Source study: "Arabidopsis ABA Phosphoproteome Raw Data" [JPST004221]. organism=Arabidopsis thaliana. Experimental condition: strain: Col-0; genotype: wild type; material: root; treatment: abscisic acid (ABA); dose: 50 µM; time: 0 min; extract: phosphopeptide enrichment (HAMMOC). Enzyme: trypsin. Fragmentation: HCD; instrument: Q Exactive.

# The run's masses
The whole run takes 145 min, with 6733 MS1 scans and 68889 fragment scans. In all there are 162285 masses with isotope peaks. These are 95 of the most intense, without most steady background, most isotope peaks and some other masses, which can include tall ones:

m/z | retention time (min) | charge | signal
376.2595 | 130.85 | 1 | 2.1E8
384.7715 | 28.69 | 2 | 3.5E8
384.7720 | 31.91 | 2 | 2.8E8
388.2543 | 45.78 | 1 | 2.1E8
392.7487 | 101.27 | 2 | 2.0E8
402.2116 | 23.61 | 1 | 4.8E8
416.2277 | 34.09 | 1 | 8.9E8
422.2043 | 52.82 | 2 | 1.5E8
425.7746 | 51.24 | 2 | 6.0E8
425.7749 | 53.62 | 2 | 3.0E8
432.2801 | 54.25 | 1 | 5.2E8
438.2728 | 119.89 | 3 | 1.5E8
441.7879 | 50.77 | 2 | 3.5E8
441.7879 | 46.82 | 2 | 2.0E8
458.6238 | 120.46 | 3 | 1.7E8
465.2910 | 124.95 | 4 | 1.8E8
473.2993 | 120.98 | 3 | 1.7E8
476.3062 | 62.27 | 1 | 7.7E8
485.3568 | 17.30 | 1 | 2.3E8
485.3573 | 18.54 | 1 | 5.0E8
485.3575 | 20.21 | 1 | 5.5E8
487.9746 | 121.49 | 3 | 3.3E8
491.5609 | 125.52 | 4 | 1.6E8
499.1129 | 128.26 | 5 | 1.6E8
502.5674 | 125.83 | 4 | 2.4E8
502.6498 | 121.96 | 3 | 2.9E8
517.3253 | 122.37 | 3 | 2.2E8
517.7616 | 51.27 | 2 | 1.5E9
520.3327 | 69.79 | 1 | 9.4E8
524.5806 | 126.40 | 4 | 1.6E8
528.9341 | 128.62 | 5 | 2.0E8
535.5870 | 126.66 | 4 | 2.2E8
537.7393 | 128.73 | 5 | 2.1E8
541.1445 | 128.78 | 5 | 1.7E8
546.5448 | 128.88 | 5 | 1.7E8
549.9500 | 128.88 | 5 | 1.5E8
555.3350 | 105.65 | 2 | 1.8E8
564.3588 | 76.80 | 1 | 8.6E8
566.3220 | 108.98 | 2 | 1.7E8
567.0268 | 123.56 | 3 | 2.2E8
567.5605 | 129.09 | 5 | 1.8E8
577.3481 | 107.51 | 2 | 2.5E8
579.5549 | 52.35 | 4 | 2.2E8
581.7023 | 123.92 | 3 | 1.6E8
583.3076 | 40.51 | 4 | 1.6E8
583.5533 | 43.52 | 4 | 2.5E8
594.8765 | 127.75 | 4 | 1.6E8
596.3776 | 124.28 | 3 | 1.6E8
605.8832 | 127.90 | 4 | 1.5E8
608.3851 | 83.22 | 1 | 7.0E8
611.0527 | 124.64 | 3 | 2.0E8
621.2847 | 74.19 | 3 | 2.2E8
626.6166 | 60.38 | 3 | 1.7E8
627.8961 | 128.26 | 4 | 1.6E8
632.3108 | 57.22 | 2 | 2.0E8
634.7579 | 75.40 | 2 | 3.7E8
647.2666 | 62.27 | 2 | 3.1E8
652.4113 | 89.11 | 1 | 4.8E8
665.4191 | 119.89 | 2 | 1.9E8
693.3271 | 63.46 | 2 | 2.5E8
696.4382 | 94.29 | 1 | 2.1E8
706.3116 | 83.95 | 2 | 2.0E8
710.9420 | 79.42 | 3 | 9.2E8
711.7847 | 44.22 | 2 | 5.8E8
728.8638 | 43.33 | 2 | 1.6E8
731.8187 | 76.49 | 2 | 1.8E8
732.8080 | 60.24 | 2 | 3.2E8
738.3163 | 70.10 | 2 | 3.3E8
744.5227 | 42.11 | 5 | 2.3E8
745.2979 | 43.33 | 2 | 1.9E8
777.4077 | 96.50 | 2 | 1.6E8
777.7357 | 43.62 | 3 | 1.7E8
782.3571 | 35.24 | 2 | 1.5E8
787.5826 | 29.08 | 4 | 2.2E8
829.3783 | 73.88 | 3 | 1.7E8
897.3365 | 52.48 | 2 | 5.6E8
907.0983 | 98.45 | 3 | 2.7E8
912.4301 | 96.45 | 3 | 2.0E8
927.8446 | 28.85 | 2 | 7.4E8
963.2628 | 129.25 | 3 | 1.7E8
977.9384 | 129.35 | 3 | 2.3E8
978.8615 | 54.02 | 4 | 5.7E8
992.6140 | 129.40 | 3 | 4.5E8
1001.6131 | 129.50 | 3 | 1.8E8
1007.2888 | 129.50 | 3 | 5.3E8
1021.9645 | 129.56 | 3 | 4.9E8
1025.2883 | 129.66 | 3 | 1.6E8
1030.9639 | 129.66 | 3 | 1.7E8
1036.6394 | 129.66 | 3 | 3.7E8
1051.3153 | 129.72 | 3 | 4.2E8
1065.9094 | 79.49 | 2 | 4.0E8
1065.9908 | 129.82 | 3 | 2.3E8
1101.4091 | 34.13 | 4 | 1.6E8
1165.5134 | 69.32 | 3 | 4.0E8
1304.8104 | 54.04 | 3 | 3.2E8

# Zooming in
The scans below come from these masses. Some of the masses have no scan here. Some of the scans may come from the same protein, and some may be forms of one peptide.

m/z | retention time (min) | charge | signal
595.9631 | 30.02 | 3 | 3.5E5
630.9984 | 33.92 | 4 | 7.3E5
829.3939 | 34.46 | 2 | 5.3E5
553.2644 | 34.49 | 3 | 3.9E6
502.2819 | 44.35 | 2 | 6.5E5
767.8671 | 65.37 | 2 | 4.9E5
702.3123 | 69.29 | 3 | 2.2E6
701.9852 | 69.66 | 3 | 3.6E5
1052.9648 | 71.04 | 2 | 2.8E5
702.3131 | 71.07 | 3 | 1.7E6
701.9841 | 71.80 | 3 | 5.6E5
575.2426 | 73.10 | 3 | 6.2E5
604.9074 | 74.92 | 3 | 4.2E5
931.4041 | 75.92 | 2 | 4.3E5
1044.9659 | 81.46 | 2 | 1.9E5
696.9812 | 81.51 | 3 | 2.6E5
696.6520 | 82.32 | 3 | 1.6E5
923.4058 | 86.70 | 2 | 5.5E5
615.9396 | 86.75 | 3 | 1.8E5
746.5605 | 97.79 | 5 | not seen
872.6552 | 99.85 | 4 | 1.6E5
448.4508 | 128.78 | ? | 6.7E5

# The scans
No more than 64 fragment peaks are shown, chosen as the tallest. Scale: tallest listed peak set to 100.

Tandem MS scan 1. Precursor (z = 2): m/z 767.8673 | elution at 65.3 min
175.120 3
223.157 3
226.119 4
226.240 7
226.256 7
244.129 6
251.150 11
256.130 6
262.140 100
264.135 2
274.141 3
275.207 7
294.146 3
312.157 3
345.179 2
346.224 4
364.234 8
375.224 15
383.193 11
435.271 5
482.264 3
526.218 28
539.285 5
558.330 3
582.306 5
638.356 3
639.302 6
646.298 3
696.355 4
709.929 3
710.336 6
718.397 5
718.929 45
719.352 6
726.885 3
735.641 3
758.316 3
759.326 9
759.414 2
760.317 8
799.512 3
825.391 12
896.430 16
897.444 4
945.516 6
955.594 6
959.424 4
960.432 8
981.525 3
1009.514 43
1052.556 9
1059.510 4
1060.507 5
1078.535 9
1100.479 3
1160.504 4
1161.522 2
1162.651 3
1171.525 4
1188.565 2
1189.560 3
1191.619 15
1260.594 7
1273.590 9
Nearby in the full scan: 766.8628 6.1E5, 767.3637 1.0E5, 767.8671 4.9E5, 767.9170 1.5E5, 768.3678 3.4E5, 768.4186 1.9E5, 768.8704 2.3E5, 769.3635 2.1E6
Assigned peaks: 223.157 [a2], 244.129 [y2-H2O], 251.150 [b2], 262.140 [y2], 346.224 [b3-H2O], 364.234 [b3], 375.224 [y3], 435.271 [b4], 526.218 [y4], 582.306 [b5], 639.302 [y5], 696.355 [b6], 710.336 [y6], 825.391 [b7], 896.430 [b8], 945.516 [b9-CH4SO], 981.525 [a9], 1009.514 [b9], 1160.504 [b10], 1273.590 [b11]
Candidate: HLLAM[Oxidation]NEAIC[Trioxidation]IDK
Probability: 0.90
Other candidates: none
From: Beta-glucosidase 21 (BGLU21, Q9C525) (or a close relative)

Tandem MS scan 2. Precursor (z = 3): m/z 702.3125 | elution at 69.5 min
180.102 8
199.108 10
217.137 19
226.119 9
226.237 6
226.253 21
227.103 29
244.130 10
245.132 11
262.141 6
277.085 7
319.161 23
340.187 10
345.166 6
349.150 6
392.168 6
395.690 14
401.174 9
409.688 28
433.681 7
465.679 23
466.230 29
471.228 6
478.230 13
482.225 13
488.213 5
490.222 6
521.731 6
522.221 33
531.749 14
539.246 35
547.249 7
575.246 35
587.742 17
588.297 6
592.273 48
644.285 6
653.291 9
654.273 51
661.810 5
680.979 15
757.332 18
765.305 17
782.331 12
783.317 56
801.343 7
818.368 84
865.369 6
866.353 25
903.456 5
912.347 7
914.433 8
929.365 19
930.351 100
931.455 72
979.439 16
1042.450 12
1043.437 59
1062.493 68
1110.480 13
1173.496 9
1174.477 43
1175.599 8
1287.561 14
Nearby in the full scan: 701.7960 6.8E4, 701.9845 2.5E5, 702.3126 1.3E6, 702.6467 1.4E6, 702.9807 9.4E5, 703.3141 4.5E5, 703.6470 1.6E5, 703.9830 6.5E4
Assigned peaks: 217.137 [internal-IM-CO], 226.119 [b2-H2O], 227.103 [b2-NH3], 244.130 [b2], 245.132 [internal-IM], 262.141 [y2], 277.085 [internal-M[Oxidation]E], 319.161 [y3], 340.187 [internal-PEI], 345.166 [b6²⁺], 349.150 [internal-YAN], 392.168 [internal-MIM[Oxidation]], 401.174 [b7-NH3²⁺], 409.688 [b7²⁺], 433.681 [y8-CH4SO²⁺], 465.679 [y8²⁺], 466.230 [b8²⁺], 471.228 [internal-PEIM], 478.230 [b4], 482.225 [y4], 490.222 [y9-CH4SO²⁺], 522.221 [y9²⁺], 531.749 [b9²⁺], 539.246 [y5], 575.246 [b5-NH3], 587.742 [y10²⁺], 588.297 [b10²⁺], 592.273 [b5], 644.285 [y11²⁺], 653.291 [b11-NH3²⁺], 654.273 [y6], 661.810 [b11²⁺], 680.979 [parent-CH4SO³⁺], 757.332 [y13²⁺], 765.305 [y7-H2O], 783.317 [y7], 801.343 [b7-NH3], 818.368 [b7], 866.353 [y8-CH4SO], 903.456 [a8], 912.347 [y8-H2O], 914.433 [b8-NH3], 930.351 [y8], 931.455 [b8], 979.439 [y9-CH4SO], 1043.437 [y9], 1062.493 [b9], 1110.480 [y10-CH4SO], 1174.477 [y10], 1287.561 [y11]
Candidate: DKYANPEIMIM[Oxidation]EN[Deamidated]GYGDK
Probability: 0.98
Other candidates: none
From: Beta-glucosidase 21 (BGLU21, Q9C525) (or a close relative)

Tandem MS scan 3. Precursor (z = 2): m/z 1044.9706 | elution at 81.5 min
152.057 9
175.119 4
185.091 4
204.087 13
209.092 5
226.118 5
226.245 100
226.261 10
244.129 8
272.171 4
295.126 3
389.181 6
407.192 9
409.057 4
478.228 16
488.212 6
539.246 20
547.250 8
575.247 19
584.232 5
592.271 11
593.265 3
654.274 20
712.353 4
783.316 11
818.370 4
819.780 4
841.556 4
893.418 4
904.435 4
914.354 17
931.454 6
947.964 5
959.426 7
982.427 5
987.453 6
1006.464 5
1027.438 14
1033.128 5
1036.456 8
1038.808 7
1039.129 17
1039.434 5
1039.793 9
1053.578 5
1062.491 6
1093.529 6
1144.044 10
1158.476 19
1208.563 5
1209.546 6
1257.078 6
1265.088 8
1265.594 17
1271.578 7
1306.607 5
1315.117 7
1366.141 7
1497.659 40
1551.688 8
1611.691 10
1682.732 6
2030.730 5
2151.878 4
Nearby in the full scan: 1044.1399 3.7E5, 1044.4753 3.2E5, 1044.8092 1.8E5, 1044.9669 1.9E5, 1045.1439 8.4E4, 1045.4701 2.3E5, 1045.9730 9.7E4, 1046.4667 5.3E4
Against scan 2, this peptide measures about 15.99 Da lighter. Shared peaks include that scan's b4, b5, b7, b8, b9, y5, y6 and y7. Moved by the same mass: scan 2's y8 to 914.354, y9 to 1027.438, y10 to 1158.476, y11 to 1271.578.
Assigned peaks: 226.118 [b2-H2O], 244.129 [b2], 389.181 [b3-H2O], 407.192 [b3], 478.228 [b4], 539.246 [y5], 575.247 [b5-NH3], 592.271 [b5], 654.274 [y6], 783.316 [y7], 818.370 [b7], 914.354 [y8], 931.454 [b8], 987.453 [y17²⁺], 1027.438 [y9], 1036.456 [parent-NH3²⁺], 1062.491 [b9], 1158.476 [y10], 1271.578 [y11], 1306.607 [b11], 1497.659 [y13], 1611.691 [y14], 1682.732 [y15]
Candidate: DKYANPEIMIMEN[Deamidated]GYGDK
Probability: 0.99
Other candidates: none
From: Beta-glucosidase 21 (BGLU21, Q9C525) (or a close relative)

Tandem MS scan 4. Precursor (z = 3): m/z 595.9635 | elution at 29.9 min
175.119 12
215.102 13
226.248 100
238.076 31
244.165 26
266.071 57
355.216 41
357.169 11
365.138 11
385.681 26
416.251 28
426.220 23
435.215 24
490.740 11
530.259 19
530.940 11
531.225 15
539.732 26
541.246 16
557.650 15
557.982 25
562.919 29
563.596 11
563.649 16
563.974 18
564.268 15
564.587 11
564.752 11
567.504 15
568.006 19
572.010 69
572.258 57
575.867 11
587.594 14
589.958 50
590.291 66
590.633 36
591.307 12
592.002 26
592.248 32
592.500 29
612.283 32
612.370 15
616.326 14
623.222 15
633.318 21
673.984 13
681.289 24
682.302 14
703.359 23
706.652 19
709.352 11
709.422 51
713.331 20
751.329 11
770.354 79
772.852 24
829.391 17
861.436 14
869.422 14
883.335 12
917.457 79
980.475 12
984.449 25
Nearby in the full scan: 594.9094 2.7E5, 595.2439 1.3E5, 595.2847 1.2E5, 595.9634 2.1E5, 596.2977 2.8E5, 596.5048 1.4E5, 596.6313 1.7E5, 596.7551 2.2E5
Assigned peaks: 175.119 [y1], 357.169 [y6²⁺], 385.681 [y7²⁺], 426.220 [y3], 435.215 [y8²⁺], 541.246 [y4], 589.958 [parent-H2O³⁺], 590.291 [parent-NH3³⁺], 612.283 [y5], 616.326 [b6], 703.359 [b7], 713.331 [y6], 770.354 [y7], 772.852 [y15²⁺], 829.391 [y16²⁺], 869.422 [y8], 917.457 [b9], 984.449 [y9]
Candidate: KLGTTDSVDVGTADHNR
Probability: 0.99
Other candidates: none
From: Beta-glucosidase 21 (BGLU21, Q9C525)

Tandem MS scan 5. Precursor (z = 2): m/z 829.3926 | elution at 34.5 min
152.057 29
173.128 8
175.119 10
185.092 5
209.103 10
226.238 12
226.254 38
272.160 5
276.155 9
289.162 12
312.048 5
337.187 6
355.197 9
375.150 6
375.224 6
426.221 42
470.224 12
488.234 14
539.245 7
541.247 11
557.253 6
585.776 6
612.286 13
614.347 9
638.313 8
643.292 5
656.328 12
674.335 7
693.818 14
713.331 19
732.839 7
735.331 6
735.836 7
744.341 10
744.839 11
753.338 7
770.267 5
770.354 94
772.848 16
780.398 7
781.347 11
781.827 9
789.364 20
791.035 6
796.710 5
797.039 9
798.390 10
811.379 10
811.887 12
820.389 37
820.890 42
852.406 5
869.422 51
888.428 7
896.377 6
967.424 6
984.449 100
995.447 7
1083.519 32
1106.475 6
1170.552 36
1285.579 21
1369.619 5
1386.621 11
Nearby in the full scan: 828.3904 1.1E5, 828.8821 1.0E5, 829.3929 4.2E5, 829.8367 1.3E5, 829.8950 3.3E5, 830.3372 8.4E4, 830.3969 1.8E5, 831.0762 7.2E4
Relative to scan 4, this peptide measures about 128.10 Da lighter. The peaks in common include scan 4's y3, y4, y5, y6, y7, y8, y9 and y15²⁺. Moved by the same mass: scan 4's b6 to 488.234 (b5 here), b9 to 789.364 (b8 here).
Assigned peaks: 175.119 [y1], 272.160 [b3], 289.162 [y2], 355.197 [b4-H2O], 375.150 [internal-GTTD], 426.221 [y3], 470.224 [b5-H2O], 488.234 [b5], 541.247 [y4], 557.253 [b6-H2O], 585.776 [y11²⁺], 612.286 [y5], 643.292 [y12²⁺], 656.328 [b7-H2O], 674.335 [b7], 693.818 [y13²⁺], 713.331 [y6], 735.331 [y14-H2O²⁺], 735.836 [y14-NH3²⁺], 744.341 [y14²⁺], 744.839 [y14²⁺ iso1], 770.354 [y7], 772.848 [y15²⁺], 789.364 [b8], 820.389 [parent-H2O²⁺], 820.890 [parent-H2O²⁺ iso1], 852.406 [y8-NH3], 869.422 [y8], 888.428 [b9], 967.424 [y9-NH3], 984.449 [y9], 1083.519 [y10], 1170.552 [y11], 1285.579 [y12], 1369.619 [b14], 1386.621 [y13]
Candidate: LGTTDSVDVGTADHNR
Probability: 0.99
Other candidates: none
From: Beta-glucosidase 21 (BGLU21, Q9C525)

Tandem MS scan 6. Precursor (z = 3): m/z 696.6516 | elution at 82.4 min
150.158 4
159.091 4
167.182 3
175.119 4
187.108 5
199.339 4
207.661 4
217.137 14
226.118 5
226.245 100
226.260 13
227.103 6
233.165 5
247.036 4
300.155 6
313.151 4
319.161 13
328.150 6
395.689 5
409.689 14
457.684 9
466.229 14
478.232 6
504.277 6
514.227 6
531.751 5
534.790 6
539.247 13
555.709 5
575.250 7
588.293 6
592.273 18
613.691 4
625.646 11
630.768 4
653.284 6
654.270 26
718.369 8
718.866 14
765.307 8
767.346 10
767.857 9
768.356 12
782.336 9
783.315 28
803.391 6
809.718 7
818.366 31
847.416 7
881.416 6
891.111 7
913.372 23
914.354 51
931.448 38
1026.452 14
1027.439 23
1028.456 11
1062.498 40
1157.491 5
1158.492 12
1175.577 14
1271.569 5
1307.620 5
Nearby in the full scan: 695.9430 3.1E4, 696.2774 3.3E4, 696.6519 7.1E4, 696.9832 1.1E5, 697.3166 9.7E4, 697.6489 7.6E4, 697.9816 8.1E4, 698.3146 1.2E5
Against scan 3, this peptide measures about 0.99 Da lighter. Recurring here: that scan's b4, b5, b7, b8, b9 and y5. Shifted by that mass: that scan's y6 to 653.284, y7 to 782.336, y8 to 913.372, y9 to 1026.452, y10 to 1157.491.
Assigned peaks: 226.118 [b2-H2O], 227.103 [b2-NH3], 319.161 [y3], 409.689 [b7²⁺], 466.229 [b8²⁺], 478.232 [b4], 531.751 [b9²⁺], 539.247 [y5], 575.250 [b5-NH3], 588.293 [b10²⁺], 592.273 [b5], 653.284 [y6], 765.307 [y7-NH3], 782.336 [y7], 818.366 [b7], 913.372 [y8], 931.448 [b8], 1026.452 [y9], 1062.498 [b9], 1157.491 [y10], 1175.577 [b10]
Candidate: DKYANPEIMIMENGYGDK
Probability: 0.99
Other candidates: none
From: Beta-glucosidase 21 (BGLU21, Q9C525) (or a close relative)

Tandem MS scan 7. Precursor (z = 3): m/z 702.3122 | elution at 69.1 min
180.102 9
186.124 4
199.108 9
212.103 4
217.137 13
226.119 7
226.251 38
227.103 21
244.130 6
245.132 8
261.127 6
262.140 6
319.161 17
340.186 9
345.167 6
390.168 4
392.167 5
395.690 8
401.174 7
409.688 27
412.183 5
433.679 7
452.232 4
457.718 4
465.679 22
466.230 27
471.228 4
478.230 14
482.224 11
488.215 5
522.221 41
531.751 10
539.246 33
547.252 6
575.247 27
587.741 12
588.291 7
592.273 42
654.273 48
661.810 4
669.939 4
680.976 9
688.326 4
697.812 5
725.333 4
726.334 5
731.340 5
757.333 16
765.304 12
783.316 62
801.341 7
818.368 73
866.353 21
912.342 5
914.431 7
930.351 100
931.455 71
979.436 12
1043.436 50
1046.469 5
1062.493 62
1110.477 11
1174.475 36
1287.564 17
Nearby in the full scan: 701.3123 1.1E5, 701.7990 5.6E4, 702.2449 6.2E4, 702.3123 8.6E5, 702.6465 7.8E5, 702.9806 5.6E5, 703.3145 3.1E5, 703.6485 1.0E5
The same precursor as scan 2 and at about the same time. Recurring here: scan 2's y8, y8²⁺, y9, y9²⁺, y10, y10²⁺, y11 and y13²⁺.
Assigned peaks: 212.103 [internal-NP], 217.137 [internal-IM-CO], 226.119 [b2-H2O], 227.103 [b2-NH3], 244.130 [b2], 245.132 [internal-IM], 261.127 [internal-IM[Oxidation]], 262.140 [y2], 319.161 [y3], 340.186 [internal-PEI], 345.167 [b6²⁺], 390.168 [b3-NH3], 392.167 [internal-MIM[Oxidation]], 401.174 [b7-NH3²⁺], 409.688 [b7²⁺], 412.183 [internal-ANPE], 433.679 [y8-CH4SO²⁺], 457.718 [b8-NH3²⁺], 465.679 [y8²⁺], 466.230 [b8²⁺], 471.228 [internal-PEIM], 478.230 [b4], 482.224 [y4], 522.221 [y9²⁺], 531.751 [b9²⁺], 539.246 [y5], 575.247 [b5-NH3], 587.741 [y10²⁺], 588.291 [b10²⁺], 592.273 [b5], 654.273 [y6], 661.810 [b11²⁺], 680.976 [parent-CH4SO³⁺], 725.333 [y13-CH4SO²⁺], 726.334 [b12²⁺], 757.333 [y13²⁺], 765.304 [y7-H2O], 783.316 [y7], 801.341 [b7-NH3], 818.368 [b7], 866.353 [y8-CH4SO], 912.342 [y8-H2O], 914.431 [b8-NH3], 930.351 [y8], 931.455 [b8], 979.436 [y9-CH4SO], 1043.436 [y9], 1062.493 [b9], 1110.477 [y10-CH4SO], 1174.475 [y10], 1287.564 [y11]
Candidate: DKYANPEIMIM[Oxidation]EN[Deamidated]GYGDK
Probability: 0.99
Other candidates: none
From: Beta-glucosidase 21 (BGLU21, Q9C525) (or a close relative)

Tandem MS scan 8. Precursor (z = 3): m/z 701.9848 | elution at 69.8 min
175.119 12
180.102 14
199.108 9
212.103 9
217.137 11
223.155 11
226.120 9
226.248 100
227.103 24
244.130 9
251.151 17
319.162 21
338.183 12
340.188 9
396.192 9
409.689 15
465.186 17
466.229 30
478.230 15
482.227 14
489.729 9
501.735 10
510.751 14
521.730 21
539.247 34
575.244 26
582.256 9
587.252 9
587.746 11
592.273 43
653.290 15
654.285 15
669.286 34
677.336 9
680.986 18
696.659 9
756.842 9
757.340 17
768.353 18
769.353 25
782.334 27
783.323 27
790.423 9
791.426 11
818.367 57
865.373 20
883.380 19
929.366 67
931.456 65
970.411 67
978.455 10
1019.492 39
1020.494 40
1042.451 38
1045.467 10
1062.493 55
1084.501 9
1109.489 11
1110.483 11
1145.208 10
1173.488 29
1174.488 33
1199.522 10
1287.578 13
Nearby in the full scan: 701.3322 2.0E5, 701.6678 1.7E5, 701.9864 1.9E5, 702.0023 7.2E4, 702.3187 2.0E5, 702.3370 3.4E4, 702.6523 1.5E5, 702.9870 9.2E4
Compared with scan 7, the neutral mass is about 0.98 Da lighter. The peaks in common include that scan's b7, b7²⁺, b8, b8²⁺, b9, y3, y4 and y5. Shifted by that mass, divided by the ion's charge: that scan's y6 to 653.290, y7 to 782.334, y8 to 929.366, y8²⁺ to 465.186, y9 to 1042.451.
Assigned peaks: 212.103 [internal-NP], 226.120 [b2-H2O], 227.103 [b2-NH3], 244.130 [b2], 319.162 [y3], 340.188 [internal-PEI], 409.689 [b7²⁺], 465.186 [y8²⁺], 466.229 [b8²⁺], 478.230 [b4], 482.227 [y4], 489.729 [y9-CH4SO²⁺], 521.730 [y9²⁺], 539.247 [y5], 575.244 [b5-NH3], 587.252 [y10²⁺], 592.273 [b5], 653.290 [y6], 756.842 [y13²⁺], 782.334 [y7], 818.367 [b7], 865.373 [y8-CH4SO], 929.366 [y8], 931.456 [b8], 970.411 [b17-H2O²⁺], 978.455 [y9-CH4SO], 1042.451 [y9], 1045.467 [b9-NH3], 1062.493 [b9], 1109.489 [y10-CH4SO], 1110.483 [y10-CH4SO iso1], 1173.488 [y10], 1174.488 [y10 iso1]
Candidate: DKYANPEIMIM[Oxidation]ENGYGDK
Probability: 0.99
Other candidates: none
From: Beta-glucosidase 21 (BGLU21, Q9C525) (or a close relative)

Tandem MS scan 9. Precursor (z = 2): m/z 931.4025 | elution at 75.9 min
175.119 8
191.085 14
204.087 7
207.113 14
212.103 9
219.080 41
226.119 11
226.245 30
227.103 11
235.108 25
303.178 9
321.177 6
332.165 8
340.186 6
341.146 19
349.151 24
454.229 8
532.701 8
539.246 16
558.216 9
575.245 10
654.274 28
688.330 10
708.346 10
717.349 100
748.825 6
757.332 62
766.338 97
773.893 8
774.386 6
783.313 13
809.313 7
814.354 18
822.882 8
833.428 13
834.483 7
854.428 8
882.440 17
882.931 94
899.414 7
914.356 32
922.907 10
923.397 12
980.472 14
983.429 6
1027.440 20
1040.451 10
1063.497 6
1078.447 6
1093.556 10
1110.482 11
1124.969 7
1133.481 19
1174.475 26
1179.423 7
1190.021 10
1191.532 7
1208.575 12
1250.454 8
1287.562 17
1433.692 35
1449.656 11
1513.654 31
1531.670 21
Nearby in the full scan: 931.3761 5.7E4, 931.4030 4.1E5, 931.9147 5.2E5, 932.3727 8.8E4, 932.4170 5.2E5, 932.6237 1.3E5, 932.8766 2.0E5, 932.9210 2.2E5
Relative to scan 7, the neutral mass is about 243.12 Da lighter. The peaks in common include scan 7's y5, y6, y7, y10, y11 and y13²⁺. Shifted by that mass: scan 7's b4 to 235.108 (b2 here), b5 to 349.151 (b3 here), b7 to 575.245 (b5 here), b8 to 688.330 (b6 here).
Assigned peaks: 207.113 [a2], 235.108 [b2], 340.186 [internal-PEI], 341.146 [internal-NPE], 349.151 [b3], 454.229 [internal-NPEI], 539.246 [y5], 558.216 [b5-NH3], 575.245 [b5], 654.274 [y6], 688.330 [b6], 748.825 [y13-NH3²⁺], 757.332 [y13²⁺], 783.313 [y7], 814.354 [y14²⁺], 914.356 [y8], 1027.440 [y9], 1110.482 [y10-CH4SO], 1174.475 [y10], 1287.562 [y11], 1449.656 [y13-CH4SO], 1513.654 [y13]
Candidate: YANPEIM[Oxidation]IMEN[Deamidated]GYGDK
Probability: 0.99
Other candidates: none
From: Beta-glucosidase 21 (BGLU21, Q9C525) (or a close relative)

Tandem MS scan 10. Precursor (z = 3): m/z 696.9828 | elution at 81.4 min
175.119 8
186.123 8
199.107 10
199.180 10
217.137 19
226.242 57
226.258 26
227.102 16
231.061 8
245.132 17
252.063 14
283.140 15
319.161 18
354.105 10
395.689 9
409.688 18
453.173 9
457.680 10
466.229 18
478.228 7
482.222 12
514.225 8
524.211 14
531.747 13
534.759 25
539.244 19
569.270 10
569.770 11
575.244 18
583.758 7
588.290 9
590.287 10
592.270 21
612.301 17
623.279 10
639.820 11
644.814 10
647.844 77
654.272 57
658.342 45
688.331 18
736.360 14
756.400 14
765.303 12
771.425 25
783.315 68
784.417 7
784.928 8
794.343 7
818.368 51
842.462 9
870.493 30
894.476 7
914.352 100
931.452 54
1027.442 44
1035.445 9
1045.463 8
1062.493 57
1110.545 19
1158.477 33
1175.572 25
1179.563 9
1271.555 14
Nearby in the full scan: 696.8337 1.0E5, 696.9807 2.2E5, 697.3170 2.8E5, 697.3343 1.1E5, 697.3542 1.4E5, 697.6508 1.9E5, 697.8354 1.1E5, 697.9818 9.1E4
Same neutral mass as scan 3, at another charge and at about the same time. Shared peaks include scan 3's b9, y5, y6, y7, y8, y9, y10 and y11.
Assigned peaks: 217.137 [internal-IM-CO], 227.102 [b2-NH3], 245.132 [internal-IM], 283.140 [internal-ANP], 319.161 [y3], 409.688 [b7²⁺], 457.680 [y8²⁺], 466.229 [b8²⁺], 478.228 [b4], 482.222 [y4], 514.225 [y9²⁺], 531.747 [b9²⁺], 539.244 [y5], 575.244 [b5-NH3], 588.290 [b10²⁺], 592.270 [b5], 654.272 [y6], 765.303 [y7-H2O], 783.315 [y7], 818.368 [b7], 914.352 [y8], 931.452 [b8], 1027.442 [y9], 1045.463 [b9-NH3], 1062.493 [b9], 1158.477 [y10], 1175.572 [b10], 1271.555 [y11]
Candidate: DKYANPEIMIMEN[Deamidated]GYGDK
Probability: 0.99
Other candidates: none
From: Beta-glucosidase 21 (BGLU21, Q9C525) (or a close relative)

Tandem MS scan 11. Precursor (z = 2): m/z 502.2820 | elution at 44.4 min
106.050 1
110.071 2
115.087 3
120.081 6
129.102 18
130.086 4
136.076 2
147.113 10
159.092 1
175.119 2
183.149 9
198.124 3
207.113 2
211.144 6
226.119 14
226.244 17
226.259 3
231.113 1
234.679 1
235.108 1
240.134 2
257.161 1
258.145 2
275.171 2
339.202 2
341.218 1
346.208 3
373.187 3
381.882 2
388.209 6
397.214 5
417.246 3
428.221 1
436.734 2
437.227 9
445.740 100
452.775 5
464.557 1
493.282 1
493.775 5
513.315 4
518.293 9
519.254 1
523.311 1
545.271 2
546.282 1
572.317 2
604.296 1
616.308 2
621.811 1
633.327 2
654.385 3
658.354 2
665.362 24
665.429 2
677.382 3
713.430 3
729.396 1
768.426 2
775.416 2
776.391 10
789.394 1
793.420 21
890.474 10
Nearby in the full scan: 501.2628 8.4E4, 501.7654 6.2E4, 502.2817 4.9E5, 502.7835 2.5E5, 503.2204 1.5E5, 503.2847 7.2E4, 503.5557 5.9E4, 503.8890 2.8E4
Assigned peaks: 120.081 [Imm-F], 129.102 [y1-H2O], 130.086 [y1-NH3], 147.113 [y1], 183.149 [a2], 198.124 [internal-PQ-CO], 211.144 [b2], 226.119 [internal-PQ], 257.161 [y2-H2O], 258.145 [y2-NH3], 275.171 [y2], 339.202 [b3], 346.208 [y3], 373.187 [internal-PQF], 388.209 [y7-H2O²⁺], 397.214 [y7²⁺], 417.246 [y4], 436.734 [y8-H2O²⁺], 437.227 [y8-NH3²⁺], 445.740 [y8²⁺], 493.282 [parent-H2O²⁺], 518.293 [y5], 545.271 [internal-PQFTA], 616.308 [internal-PQFTAA], 658.354 [b6], 665.362 [y6], 729.396 [b7], 775.416 [y7-H2O], 776.391 [y7-NH3], 793.420 [y7], 890.474 [y8]
Candidate: LPQFTAAQK
Probability: 0.99
Other candidates: none
From: Beta-glucosidase 21 (BGLU21, Q9C525)

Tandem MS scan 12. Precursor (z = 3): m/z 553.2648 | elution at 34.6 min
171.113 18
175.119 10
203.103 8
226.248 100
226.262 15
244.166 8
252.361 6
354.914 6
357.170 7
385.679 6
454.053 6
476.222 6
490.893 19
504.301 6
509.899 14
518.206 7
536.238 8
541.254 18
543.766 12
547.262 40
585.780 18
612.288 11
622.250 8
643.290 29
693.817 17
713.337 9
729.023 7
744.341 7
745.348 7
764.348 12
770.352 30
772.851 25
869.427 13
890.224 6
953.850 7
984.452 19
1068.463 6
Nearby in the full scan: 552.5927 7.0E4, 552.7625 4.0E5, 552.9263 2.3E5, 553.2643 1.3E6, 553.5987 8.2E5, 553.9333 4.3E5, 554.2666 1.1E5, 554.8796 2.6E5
Same neutral mass as scan 5, in a different charge state and at about the same time. Recurring here: scan 5's y7, y8, y9, y11²⁺, y12²⁺, y13²⁺, y14²⁺ and y15²⁺.
Assigned peaks: 171.113 [b2], 175.119 [y1], 203.103 [internal-TT], 244.166 [a3], 357.170 [y6²⁺], 385.679 [y7²⁺], 541.254 [y4], 547.262 [parent-H2O³⁺], 585.780 [y11²⁺], 612.288 [y5], 643.290 [y12²⁺], 693.817 [y13²⁺], 713.337 [y6], 744.341 [y14²⁺], 764.348 [y15-NH3²⁺], 770.352 [y7], 772.851 [y15²⁺], 869.427 [y8], 984.452 [y9]
Candidate: LGTTDSVDVGTADHNR
Probability: 0.99
Other candidates: none
From: Beta-glucosidase 21 (BGLU21, Q9C525)

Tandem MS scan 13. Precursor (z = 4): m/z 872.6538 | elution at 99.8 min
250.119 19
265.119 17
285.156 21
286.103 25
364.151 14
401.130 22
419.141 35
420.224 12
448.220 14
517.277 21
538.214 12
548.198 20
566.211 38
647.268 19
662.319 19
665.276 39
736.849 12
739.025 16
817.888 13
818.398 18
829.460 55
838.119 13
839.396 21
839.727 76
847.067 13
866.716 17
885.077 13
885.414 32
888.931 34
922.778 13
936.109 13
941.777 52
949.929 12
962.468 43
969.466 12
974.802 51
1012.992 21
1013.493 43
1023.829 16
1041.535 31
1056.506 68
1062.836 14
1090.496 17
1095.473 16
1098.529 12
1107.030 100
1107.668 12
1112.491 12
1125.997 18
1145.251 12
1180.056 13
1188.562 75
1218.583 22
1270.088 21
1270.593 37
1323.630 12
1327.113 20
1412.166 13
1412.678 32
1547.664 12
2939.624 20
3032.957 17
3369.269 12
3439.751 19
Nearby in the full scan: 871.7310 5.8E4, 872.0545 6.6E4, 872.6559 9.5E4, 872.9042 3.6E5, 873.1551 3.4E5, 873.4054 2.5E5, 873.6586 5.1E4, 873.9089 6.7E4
Assigned peaks: 265.119 [internal-YT], 285.156 [internal-GLN], 286.103 [b3-H2O], 364.151 [internal-TDF], 401.130 [b4-H2O], 419.141 [b4], 420.224 [y3], 448.220 [internal-GLNY], 517.277 [y4], 538.214 [a5], 548.198 [b5-H2O], 566.211 [b5], 647.268 [b6-H2O], 665.276 [b6], 829.460 [y7], 847.067 [y21³⁺], 885.077 [y22³⁺], 885.414 [y22³⁺ iso1], 888.931 [y15²⁺], 922.778 [y23³⁺], 941.777 [y24³⁺], 962.468 [y16²⁺], 974.802 [y25³⁺], 1012.992 [y17²⁺], 1013.493 [y17²⁺ iso1], 1023.829 [y26³⁺], 1041.535 [y9], 1056.506 [y18²⁺], 1095.473 [b10-NH3], 1098.529 [y19-NH3²⁺], 1107.030 [y19²⁺], 1112.491 [b10], 1180.056 [y20-NH3²⁺], 1188.562 [y20²⁺], 1270.088 [y21²⁺], 1270.593 [y21²⁺ iso1], 1327.113 [y22²⁺], 1412.166 [y24²⁺], 1412.678 [y24²⁺ iso1], 1547.664 [b14-NH3]
Candidate: DSTDFVGLNYYTSTFSNYNEKPDPSKPSWK
Probability: 0.99
Other candidates: none
From: Beta-glucosidase 21 (BGLU21, Q9C525)

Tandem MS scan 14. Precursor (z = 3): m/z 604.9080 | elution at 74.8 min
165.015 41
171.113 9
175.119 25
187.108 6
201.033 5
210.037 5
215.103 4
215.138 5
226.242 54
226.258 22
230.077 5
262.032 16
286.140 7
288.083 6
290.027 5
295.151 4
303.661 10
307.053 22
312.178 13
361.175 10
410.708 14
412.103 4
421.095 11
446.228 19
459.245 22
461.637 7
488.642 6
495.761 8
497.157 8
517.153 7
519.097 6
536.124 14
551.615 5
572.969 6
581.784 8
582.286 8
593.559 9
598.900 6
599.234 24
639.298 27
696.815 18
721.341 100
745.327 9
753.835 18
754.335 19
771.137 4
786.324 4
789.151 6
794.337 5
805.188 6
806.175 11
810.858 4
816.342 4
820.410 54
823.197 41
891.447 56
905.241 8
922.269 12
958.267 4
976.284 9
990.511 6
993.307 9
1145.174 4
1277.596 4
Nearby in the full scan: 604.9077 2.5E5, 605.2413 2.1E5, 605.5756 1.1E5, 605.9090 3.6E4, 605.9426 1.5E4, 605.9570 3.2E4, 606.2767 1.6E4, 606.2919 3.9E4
Assigned peaks: 171.113 [internal-VA], 175.119 [y1], 187.108 [internal-DV-CO], 215.103 [internal-DV], 286.140 [internal-ADV], 295.151 [y2-NH3], 303.661 [y4²⁺], 312.178 [y2], 361.175 [y5²⁺], 410.708 [y6²⁺], 412.103 [b7²⁺], 446.228 [y7²⁺], 459.245 [y3], 461.637 [b8²⁺], 495.761 [y8²⁺], 497.157 [b9²⁺], 598.900 [parent-H2O³⁺], 599.234 [parent-NH3³⁺], 721.341 [y5], 820.410 [y6], 891.447 [y7], 922.269 [b8], 990.511 [y8], 993.307 [b9]
Candidate: C[Carbamidomethyl]S[Phospho]GDHADVAVDFFHR
Probability: 0.99
Other candidates: none
From: Beta-glucosidase 21 (BGLU21, Q9C525)

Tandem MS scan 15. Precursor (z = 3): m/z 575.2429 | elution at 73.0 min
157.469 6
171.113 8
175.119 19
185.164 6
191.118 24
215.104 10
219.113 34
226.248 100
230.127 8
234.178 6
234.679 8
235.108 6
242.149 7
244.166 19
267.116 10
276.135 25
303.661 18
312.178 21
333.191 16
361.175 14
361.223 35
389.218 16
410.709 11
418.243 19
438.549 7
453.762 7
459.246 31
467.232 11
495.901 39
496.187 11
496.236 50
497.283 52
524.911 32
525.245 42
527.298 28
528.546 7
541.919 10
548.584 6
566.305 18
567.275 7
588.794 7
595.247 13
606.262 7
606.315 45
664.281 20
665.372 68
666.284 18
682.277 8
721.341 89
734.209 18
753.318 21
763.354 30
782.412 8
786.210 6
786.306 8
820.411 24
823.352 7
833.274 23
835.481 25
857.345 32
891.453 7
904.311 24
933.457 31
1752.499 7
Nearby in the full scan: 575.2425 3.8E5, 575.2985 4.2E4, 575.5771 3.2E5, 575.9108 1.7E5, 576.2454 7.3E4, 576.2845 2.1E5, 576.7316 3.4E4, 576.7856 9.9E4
Against scan 14, this peptide measures about 89.00 Da lighter. Recurring here: scan 14's y2, y3, y4²⁺, y5, y5²⁺, y6, y6²⁺ and y7. Moved by the same mass: that scan's b8 to 833.274, b9 to 904.311.
Assigned peaks: 175.119 [y1], 230.127 [y3²⁺], 303.661 [y4²⁺], 312.178 [y2], 361.175 [y5²⁺], 410.709 [y6²⁺], 459.246 [y3], 495.901 [y13³⁺], 496.236 [y13³⁺ iso1], 524.911 [y14³⁺], 525.245 [y14³⁺ iso1], 588.794 [y10²⁺], 606.315 [y4], 721.341 [y5], 734.209 [b7], 820.411 [y6], 833.274 [b8], 891.453 [y7], 904.311 [b9]
Candidate: C[Trioxidation]SGDHADVAVDFFHR
Probability: 0.80
Other candidates: none
From: Beta-glucosidase 21 (BGLU21, Q9C525), if the peptide is right

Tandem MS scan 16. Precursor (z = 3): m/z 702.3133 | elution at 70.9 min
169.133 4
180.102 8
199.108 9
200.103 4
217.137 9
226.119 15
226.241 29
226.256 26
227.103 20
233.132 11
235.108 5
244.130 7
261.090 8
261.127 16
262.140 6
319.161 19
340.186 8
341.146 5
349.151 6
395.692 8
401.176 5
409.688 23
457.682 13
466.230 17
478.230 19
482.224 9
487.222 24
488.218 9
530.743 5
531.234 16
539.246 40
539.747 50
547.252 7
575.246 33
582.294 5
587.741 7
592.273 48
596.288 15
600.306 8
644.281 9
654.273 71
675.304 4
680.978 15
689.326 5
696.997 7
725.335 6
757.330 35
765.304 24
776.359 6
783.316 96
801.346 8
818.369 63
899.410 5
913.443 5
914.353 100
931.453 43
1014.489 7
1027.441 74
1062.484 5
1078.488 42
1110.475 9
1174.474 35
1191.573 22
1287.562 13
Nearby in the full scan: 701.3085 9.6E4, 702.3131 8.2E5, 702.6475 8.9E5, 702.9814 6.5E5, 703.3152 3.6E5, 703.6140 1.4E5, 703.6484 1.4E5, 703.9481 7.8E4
Same precursor as scan 2. A modification may sit on another residue here, which would move the fragments between the two sites. The peaks in common include that scan's y5, y6, y7, y10, y10²⁺, y11, y11²⁺ and y13²⁺.
Assigned peaks: 226.119 [b2-H2O], 227.103 [b2-NH3], 233.132 [internal-IM[Oxidation]-CO], 235.108 [internal-YA], 244.130 [b2], 261.090 [internal-ME], 261.127 [internal-IM[Oxidation]], 262.140 [y2], 319.161 [y3], 340.186 [internal-PEI], 341.146 [internal-NPE], 349.151 [internal-YAN], 401.176 [b7-NH3²⁺], 409.688 [b7²⁺], 457.682 [y8²⁺], 466.230 [b8²⁺], 478.230 [b4], 482.224 [y4], 487.222 [internal-PEIM[Oxidation]], 530.743 [b9-H2O²⁺], 531.234 [b9-NH3²⁺], 539.246 [y5], 539.747 [b9²⁺], 575.246 [b5-NH3], 587.741 [y10²⁺], 592.273 [b5], 596.288 [b10²⁺], 600.306 [internal-PEIM[Oxidation]I], 644.281 [y11²⁺], 654.273 [y6], 680.978 [parent-CH4SO³⁺], 689.326 [b6], 725.335 [y13-CH4SO²⁺], 757.330 [y13²⁺], 765.304 [y7-H2O], 783.316 [y7], 801.346 [b7-NH3], 818.369 [b7], 913.443 [b8-H2O], 914.353 [y8], 931.453 [b8], 1014.489 [b9-CH4SO], 1027.441 [y9], 1078.488 [b9], 1110.475 [y10-CH4SO], 1174.474 [y10], 1191.573 [b10], 1287.562 [y11]
Candidate: DKYANPEIM[Oxidation]IMEN[Deamidated]GYGDK
Probability: 0.99
Other candidates: none
From: Beta-glucosidase 21 (BGLU21, Q9C525) (or a close relative)

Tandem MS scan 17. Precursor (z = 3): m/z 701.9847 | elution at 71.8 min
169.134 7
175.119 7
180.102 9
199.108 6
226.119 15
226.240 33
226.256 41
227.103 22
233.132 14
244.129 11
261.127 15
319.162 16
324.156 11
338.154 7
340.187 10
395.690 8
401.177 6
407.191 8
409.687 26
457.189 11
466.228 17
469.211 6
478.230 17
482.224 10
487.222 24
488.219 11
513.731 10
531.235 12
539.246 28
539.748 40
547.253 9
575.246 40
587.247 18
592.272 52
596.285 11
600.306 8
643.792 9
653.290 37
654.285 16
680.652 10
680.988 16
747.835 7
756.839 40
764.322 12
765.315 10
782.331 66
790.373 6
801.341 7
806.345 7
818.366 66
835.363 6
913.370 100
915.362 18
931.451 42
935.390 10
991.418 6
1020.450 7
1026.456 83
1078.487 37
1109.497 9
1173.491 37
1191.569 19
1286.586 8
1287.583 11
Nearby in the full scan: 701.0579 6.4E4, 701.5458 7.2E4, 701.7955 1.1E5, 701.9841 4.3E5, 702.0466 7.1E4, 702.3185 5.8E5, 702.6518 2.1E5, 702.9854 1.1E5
The same precursor as scan 8, but 2 min later. A modification may sit on another residue here, which would move the fragments between the two sites. Shared peaks include that scan's y3, y4, y5, y6, y7, y10, y10²⁺ and y13²⁺.
Assigned peaks: 226.119 [b2-H2O], 227.103 [b2-NH3], 233.132 [internal-IM[Oxidation]-CO], 244.129 [b2], 261.127 [internal-IM[Oxidation]], 319.162 [y3], 340.187 [internal-PEI], 401.177 [b7-NH3²⁺], 407.191 [b3], 409.687 [b7²⁺], 457.189 [y8²⁺], 466.228 [b8²⁺], 478.230 [b4], 482.224 [y4], 487.222 [internal-PEIM[Oxidation]], 488.219 [internal-IMEN], 513.731 [y9²⁺], 531.235 [b9-NH3²⁺], 539.246 [y5], 539.748 [b9²⁺], 575.246 [b5-NH3], 587.247 [y10²⁺], 592.272 [b5], 596.285 [b10²⁺], 600.306 [internal-PEIM[Oxidation]I], 643.792 [y11²⁺], 653.290 [y6], 680.652 [parent-CH4SO³⁺], 680.988 [parent-CH4SO³⁺ iso1], 747.835 [y13-H2O²⁺], 756.839 [y13²⁺], 764.322 [y7-H2O], 782.331 [y7], 790.373 [a7], 801.341 [b7-NH3], 818.366 [b7], 913.370 [y8], 931.451 [b8], 1026.456 [y9], 1078.487 [b9], 1109.497 [y10-CH4SO], 1173.491 [y10], 1191.569 [b10], 1286.586 [y11], 1287.583 [y11 iso1]
Candidate: DKYANPEIM[Oxidation]IMENGYGDK
Probability: 0.99
Other candidates: none
From: Beta-glucosidase 21 (BGLU21, Q9C525) (or a close relative)

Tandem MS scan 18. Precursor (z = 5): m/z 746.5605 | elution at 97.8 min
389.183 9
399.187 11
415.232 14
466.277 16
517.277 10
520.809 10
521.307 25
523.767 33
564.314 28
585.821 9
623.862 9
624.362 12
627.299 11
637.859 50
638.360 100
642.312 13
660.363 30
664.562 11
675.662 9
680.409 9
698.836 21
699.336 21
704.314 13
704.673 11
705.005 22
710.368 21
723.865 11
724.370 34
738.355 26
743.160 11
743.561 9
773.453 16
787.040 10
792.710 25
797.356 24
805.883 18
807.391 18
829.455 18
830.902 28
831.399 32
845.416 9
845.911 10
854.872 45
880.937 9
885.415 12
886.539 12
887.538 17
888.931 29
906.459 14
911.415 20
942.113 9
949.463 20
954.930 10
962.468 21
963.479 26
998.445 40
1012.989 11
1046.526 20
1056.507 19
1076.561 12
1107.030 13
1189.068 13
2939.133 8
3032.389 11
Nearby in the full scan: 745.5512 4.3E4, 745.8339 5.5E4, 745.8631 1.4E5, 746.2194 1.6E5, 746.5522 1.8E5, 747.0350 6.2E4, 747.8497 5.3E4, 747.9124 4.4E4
Compared with scan 13, this peptide measures about 241.18 Da heavier. Shared peaks include that scan's y4, y7, y15²⁺, y16²⁺, y17²⁺, y18²⁺ and y19²⁺. Moved by the same mass: that scan's b5 to 807.391 (b7 here), b6 to 906.459 (b8 here).
Assigned peaks: 415.232 [y7²⁺], 517.277 [y4], 642.312 [b6-H2O], 675.662 [y17³⁺], 704.673 [y18³⁺], 705.005 [y18³⁺ iso1], 738.355 [y19³⁺], 743.160 [parent-NH3⁵⁺], 792.710 [y20³⁺], 807.391 [b7], 829.455 [y7], 845.416 [y14²⁺], 845.911 [y14²⁺ iso1], 888.931 [y15²⁺], 906.459 [b8], 962.468 [y16²⁺], 963.479 [b9], 1012.989 [y17²⁺], 1056.507 [y18²⁺], 1076.561 [b10], 1107.030 [y19²⁺]
Candidate: LKDSTDFVGLNYYTSTFSNYNEKPDPSKPSWK
Probability: 0.90
Other candidates: none
From: Beta-glucosidase 21 (BGLU21, Q9C525)

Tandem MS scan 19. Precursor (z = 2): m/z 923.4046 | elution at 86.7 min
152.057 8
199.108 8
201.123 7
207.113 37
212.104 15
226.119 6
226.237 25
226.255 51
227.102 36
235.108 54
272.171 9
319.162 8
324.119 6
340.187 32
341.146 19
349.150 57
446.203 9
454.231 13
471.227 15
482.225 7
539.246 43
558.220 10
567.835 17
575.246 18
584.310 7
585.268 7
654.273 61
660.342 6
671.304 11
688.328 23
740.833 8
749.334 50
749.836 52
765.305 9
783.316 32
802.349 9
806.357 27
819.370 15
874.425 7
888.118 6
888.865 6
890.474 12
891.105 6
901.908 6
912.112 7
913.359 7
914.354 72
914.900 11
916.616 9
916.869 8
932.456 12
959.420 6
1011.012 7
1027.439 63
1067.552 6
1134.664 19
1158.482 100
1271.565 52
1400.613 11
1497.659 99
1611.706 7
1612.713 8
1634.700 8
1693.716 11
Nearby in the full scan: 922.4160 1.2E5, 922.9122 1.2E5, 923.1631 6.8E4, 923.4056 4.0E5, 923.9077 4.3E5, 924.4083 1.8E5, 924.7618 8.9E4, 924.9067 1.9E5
Against scan 9, this peptide measures about 16.00 Da lighter. Recurring here: that scan's b3, b5, b6, y5, y6, y7, y8 and y9. Moved by the same mass, divided by the ion's charge: that scan's y10 to 1158.482, y11 to 1271.565, y13 to 1497.659, y13²⁺ to 749.334, y14²⁺ to 806.357.
Assigned peaks: 199.108 [internal-PE-CO], 207.113 [a2], 212.104 [internal-NP], 227.102 [internal-PE], 235.108 [b2], 319.162 [y3], 340.187 [internal-PEI], 341.146 [internal-NPE], 349.150 [b3], 446.203 [b4], 454.231 [internal-NPEI], 471.227 [internal-PEIM], 482.225 [y4], 539.246 [y5], 558.220 [b5-NH3], 575.246 [b5], 584.310 [internal-PEIMI], 654.273 [y6], 671.304 [b6-NH3], 688.328 [b6], 749.334 [y13²⁺], 749.836 [y13²⁺ iso1], 765.305 [y7-H2O], 783.316 [y7], 802.349 [b7-NH3], 806.357 [y14²⁺], 819.370 [b7], 914.354 [y8], 914.900 [parent-NH3²⁺], 932.456 [b8], 1027.439 [y9], 1158.482 [y10], 1271.565 [y11], 1400.613 [y12], 1497.659 [y13], 1611.706 [y14], 1612.713 [y14 iso1]
Candidate: YANPEIMIMEN[Deamidated]GYGDK
Probability: 0.99
Other candidates: none
From: Beta-glucosidase 21 (BGLU21, Q9C525) (or a close relative)

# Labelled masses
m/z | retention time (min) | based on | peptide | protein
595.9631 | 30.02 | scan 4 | KLGTTDSVDVGTADHNR | BGLU21
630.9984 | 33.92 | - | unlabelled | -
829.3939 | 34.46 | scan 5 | LGTTDSVDVGTADHNR | BGLU21
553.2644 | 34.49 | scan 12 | LGTTDSVDVGTADHNR | BGLU21
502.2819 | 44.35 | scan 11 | LPQFTAAQK | BGLU21
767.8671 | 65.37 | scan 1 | HLLAM[Oxidation]NEAIC[Trioxidation]IDK | BGLU21 (or a close relative)
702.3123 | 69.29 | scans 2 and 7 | DKYANPEIMIM[Oxidation]EN[Deamidated]GYGDK | BGLU21 (or a close relative)
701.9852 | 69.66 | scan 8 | DKYANPEIMIM[Oxidation]ENGYGDK | BGLU21 (or a close relative)
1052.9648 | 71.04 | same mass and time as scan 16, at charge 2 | DKYANPEIM[Oxidation]IMEN[Deamidated]GYGDK | BGLU21 (or a close relative)
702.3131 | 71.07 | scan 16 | DKYANPEIM[Oxidation]IMEN[Deamidated]GYGDK | BGLU21 (or a close relative)
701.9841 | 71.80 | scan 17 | DKYANPEIM[Oxidation]IMENGYGDK | BGLU21 (or a close relative)
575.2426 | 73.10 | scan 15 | C[Trioxidation]SGDHADVAVDFFHR (uncertain) | BGLU21, if the peptide is right
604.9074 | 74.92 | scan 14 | C[Carbamidomethyl]S[Phospho]GDHADVAVDFFHR | BGLU21
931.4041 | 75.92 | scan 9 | YANPEIM[Oxidation]IMEN[Deamidated]GYGDK | BGLU21 (or a close relative)
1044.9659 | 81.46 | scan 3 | DKYANPEIMIMEN[Deamidated]GYGDK | BGLU21 (or a close relative)
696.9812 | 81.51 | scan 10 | DKYANPEIMIMEN[Deamidated]GYGDK | BGLU21 (or a close relative)
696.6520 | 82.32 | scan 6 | DKYANPEIMIMENGYGDK | BGLU21 (or a close relative)
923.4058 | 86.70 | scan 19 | YANPEIMIMEN[Deamidated]GYGDK | BGLU21 (or a close relative)
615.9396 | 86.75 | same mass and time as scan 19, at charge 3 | YANPEIMIMEN[Deamidated]GYGDK | BGLU21 (or a close relative)
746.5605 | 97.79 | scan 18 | LKDSTDFVGLNYYTSTFSNYNEKPDPSKPSWK | BGLU21
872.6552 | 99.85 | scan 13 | DSTDFVGLNYYTSTFSNYNEKPDPSKPSWK | BGLU21
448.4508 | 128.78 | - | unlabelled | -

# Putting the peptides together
- Scans 1, 2, 3, 4, 5, 6, 7, 8, 9, 10, 11, 12, 13, 14, 16, 17, 18 and 19: 9 peptides of Beta-glucosidase 21 (BGLU21, Q9C525). These scans cover residues 81-95, 323-331, 334-365, 407-440 and 447-459 of its 524 residues. 3 of the peptides could also come from a close relative. Scan 15 may belong here too.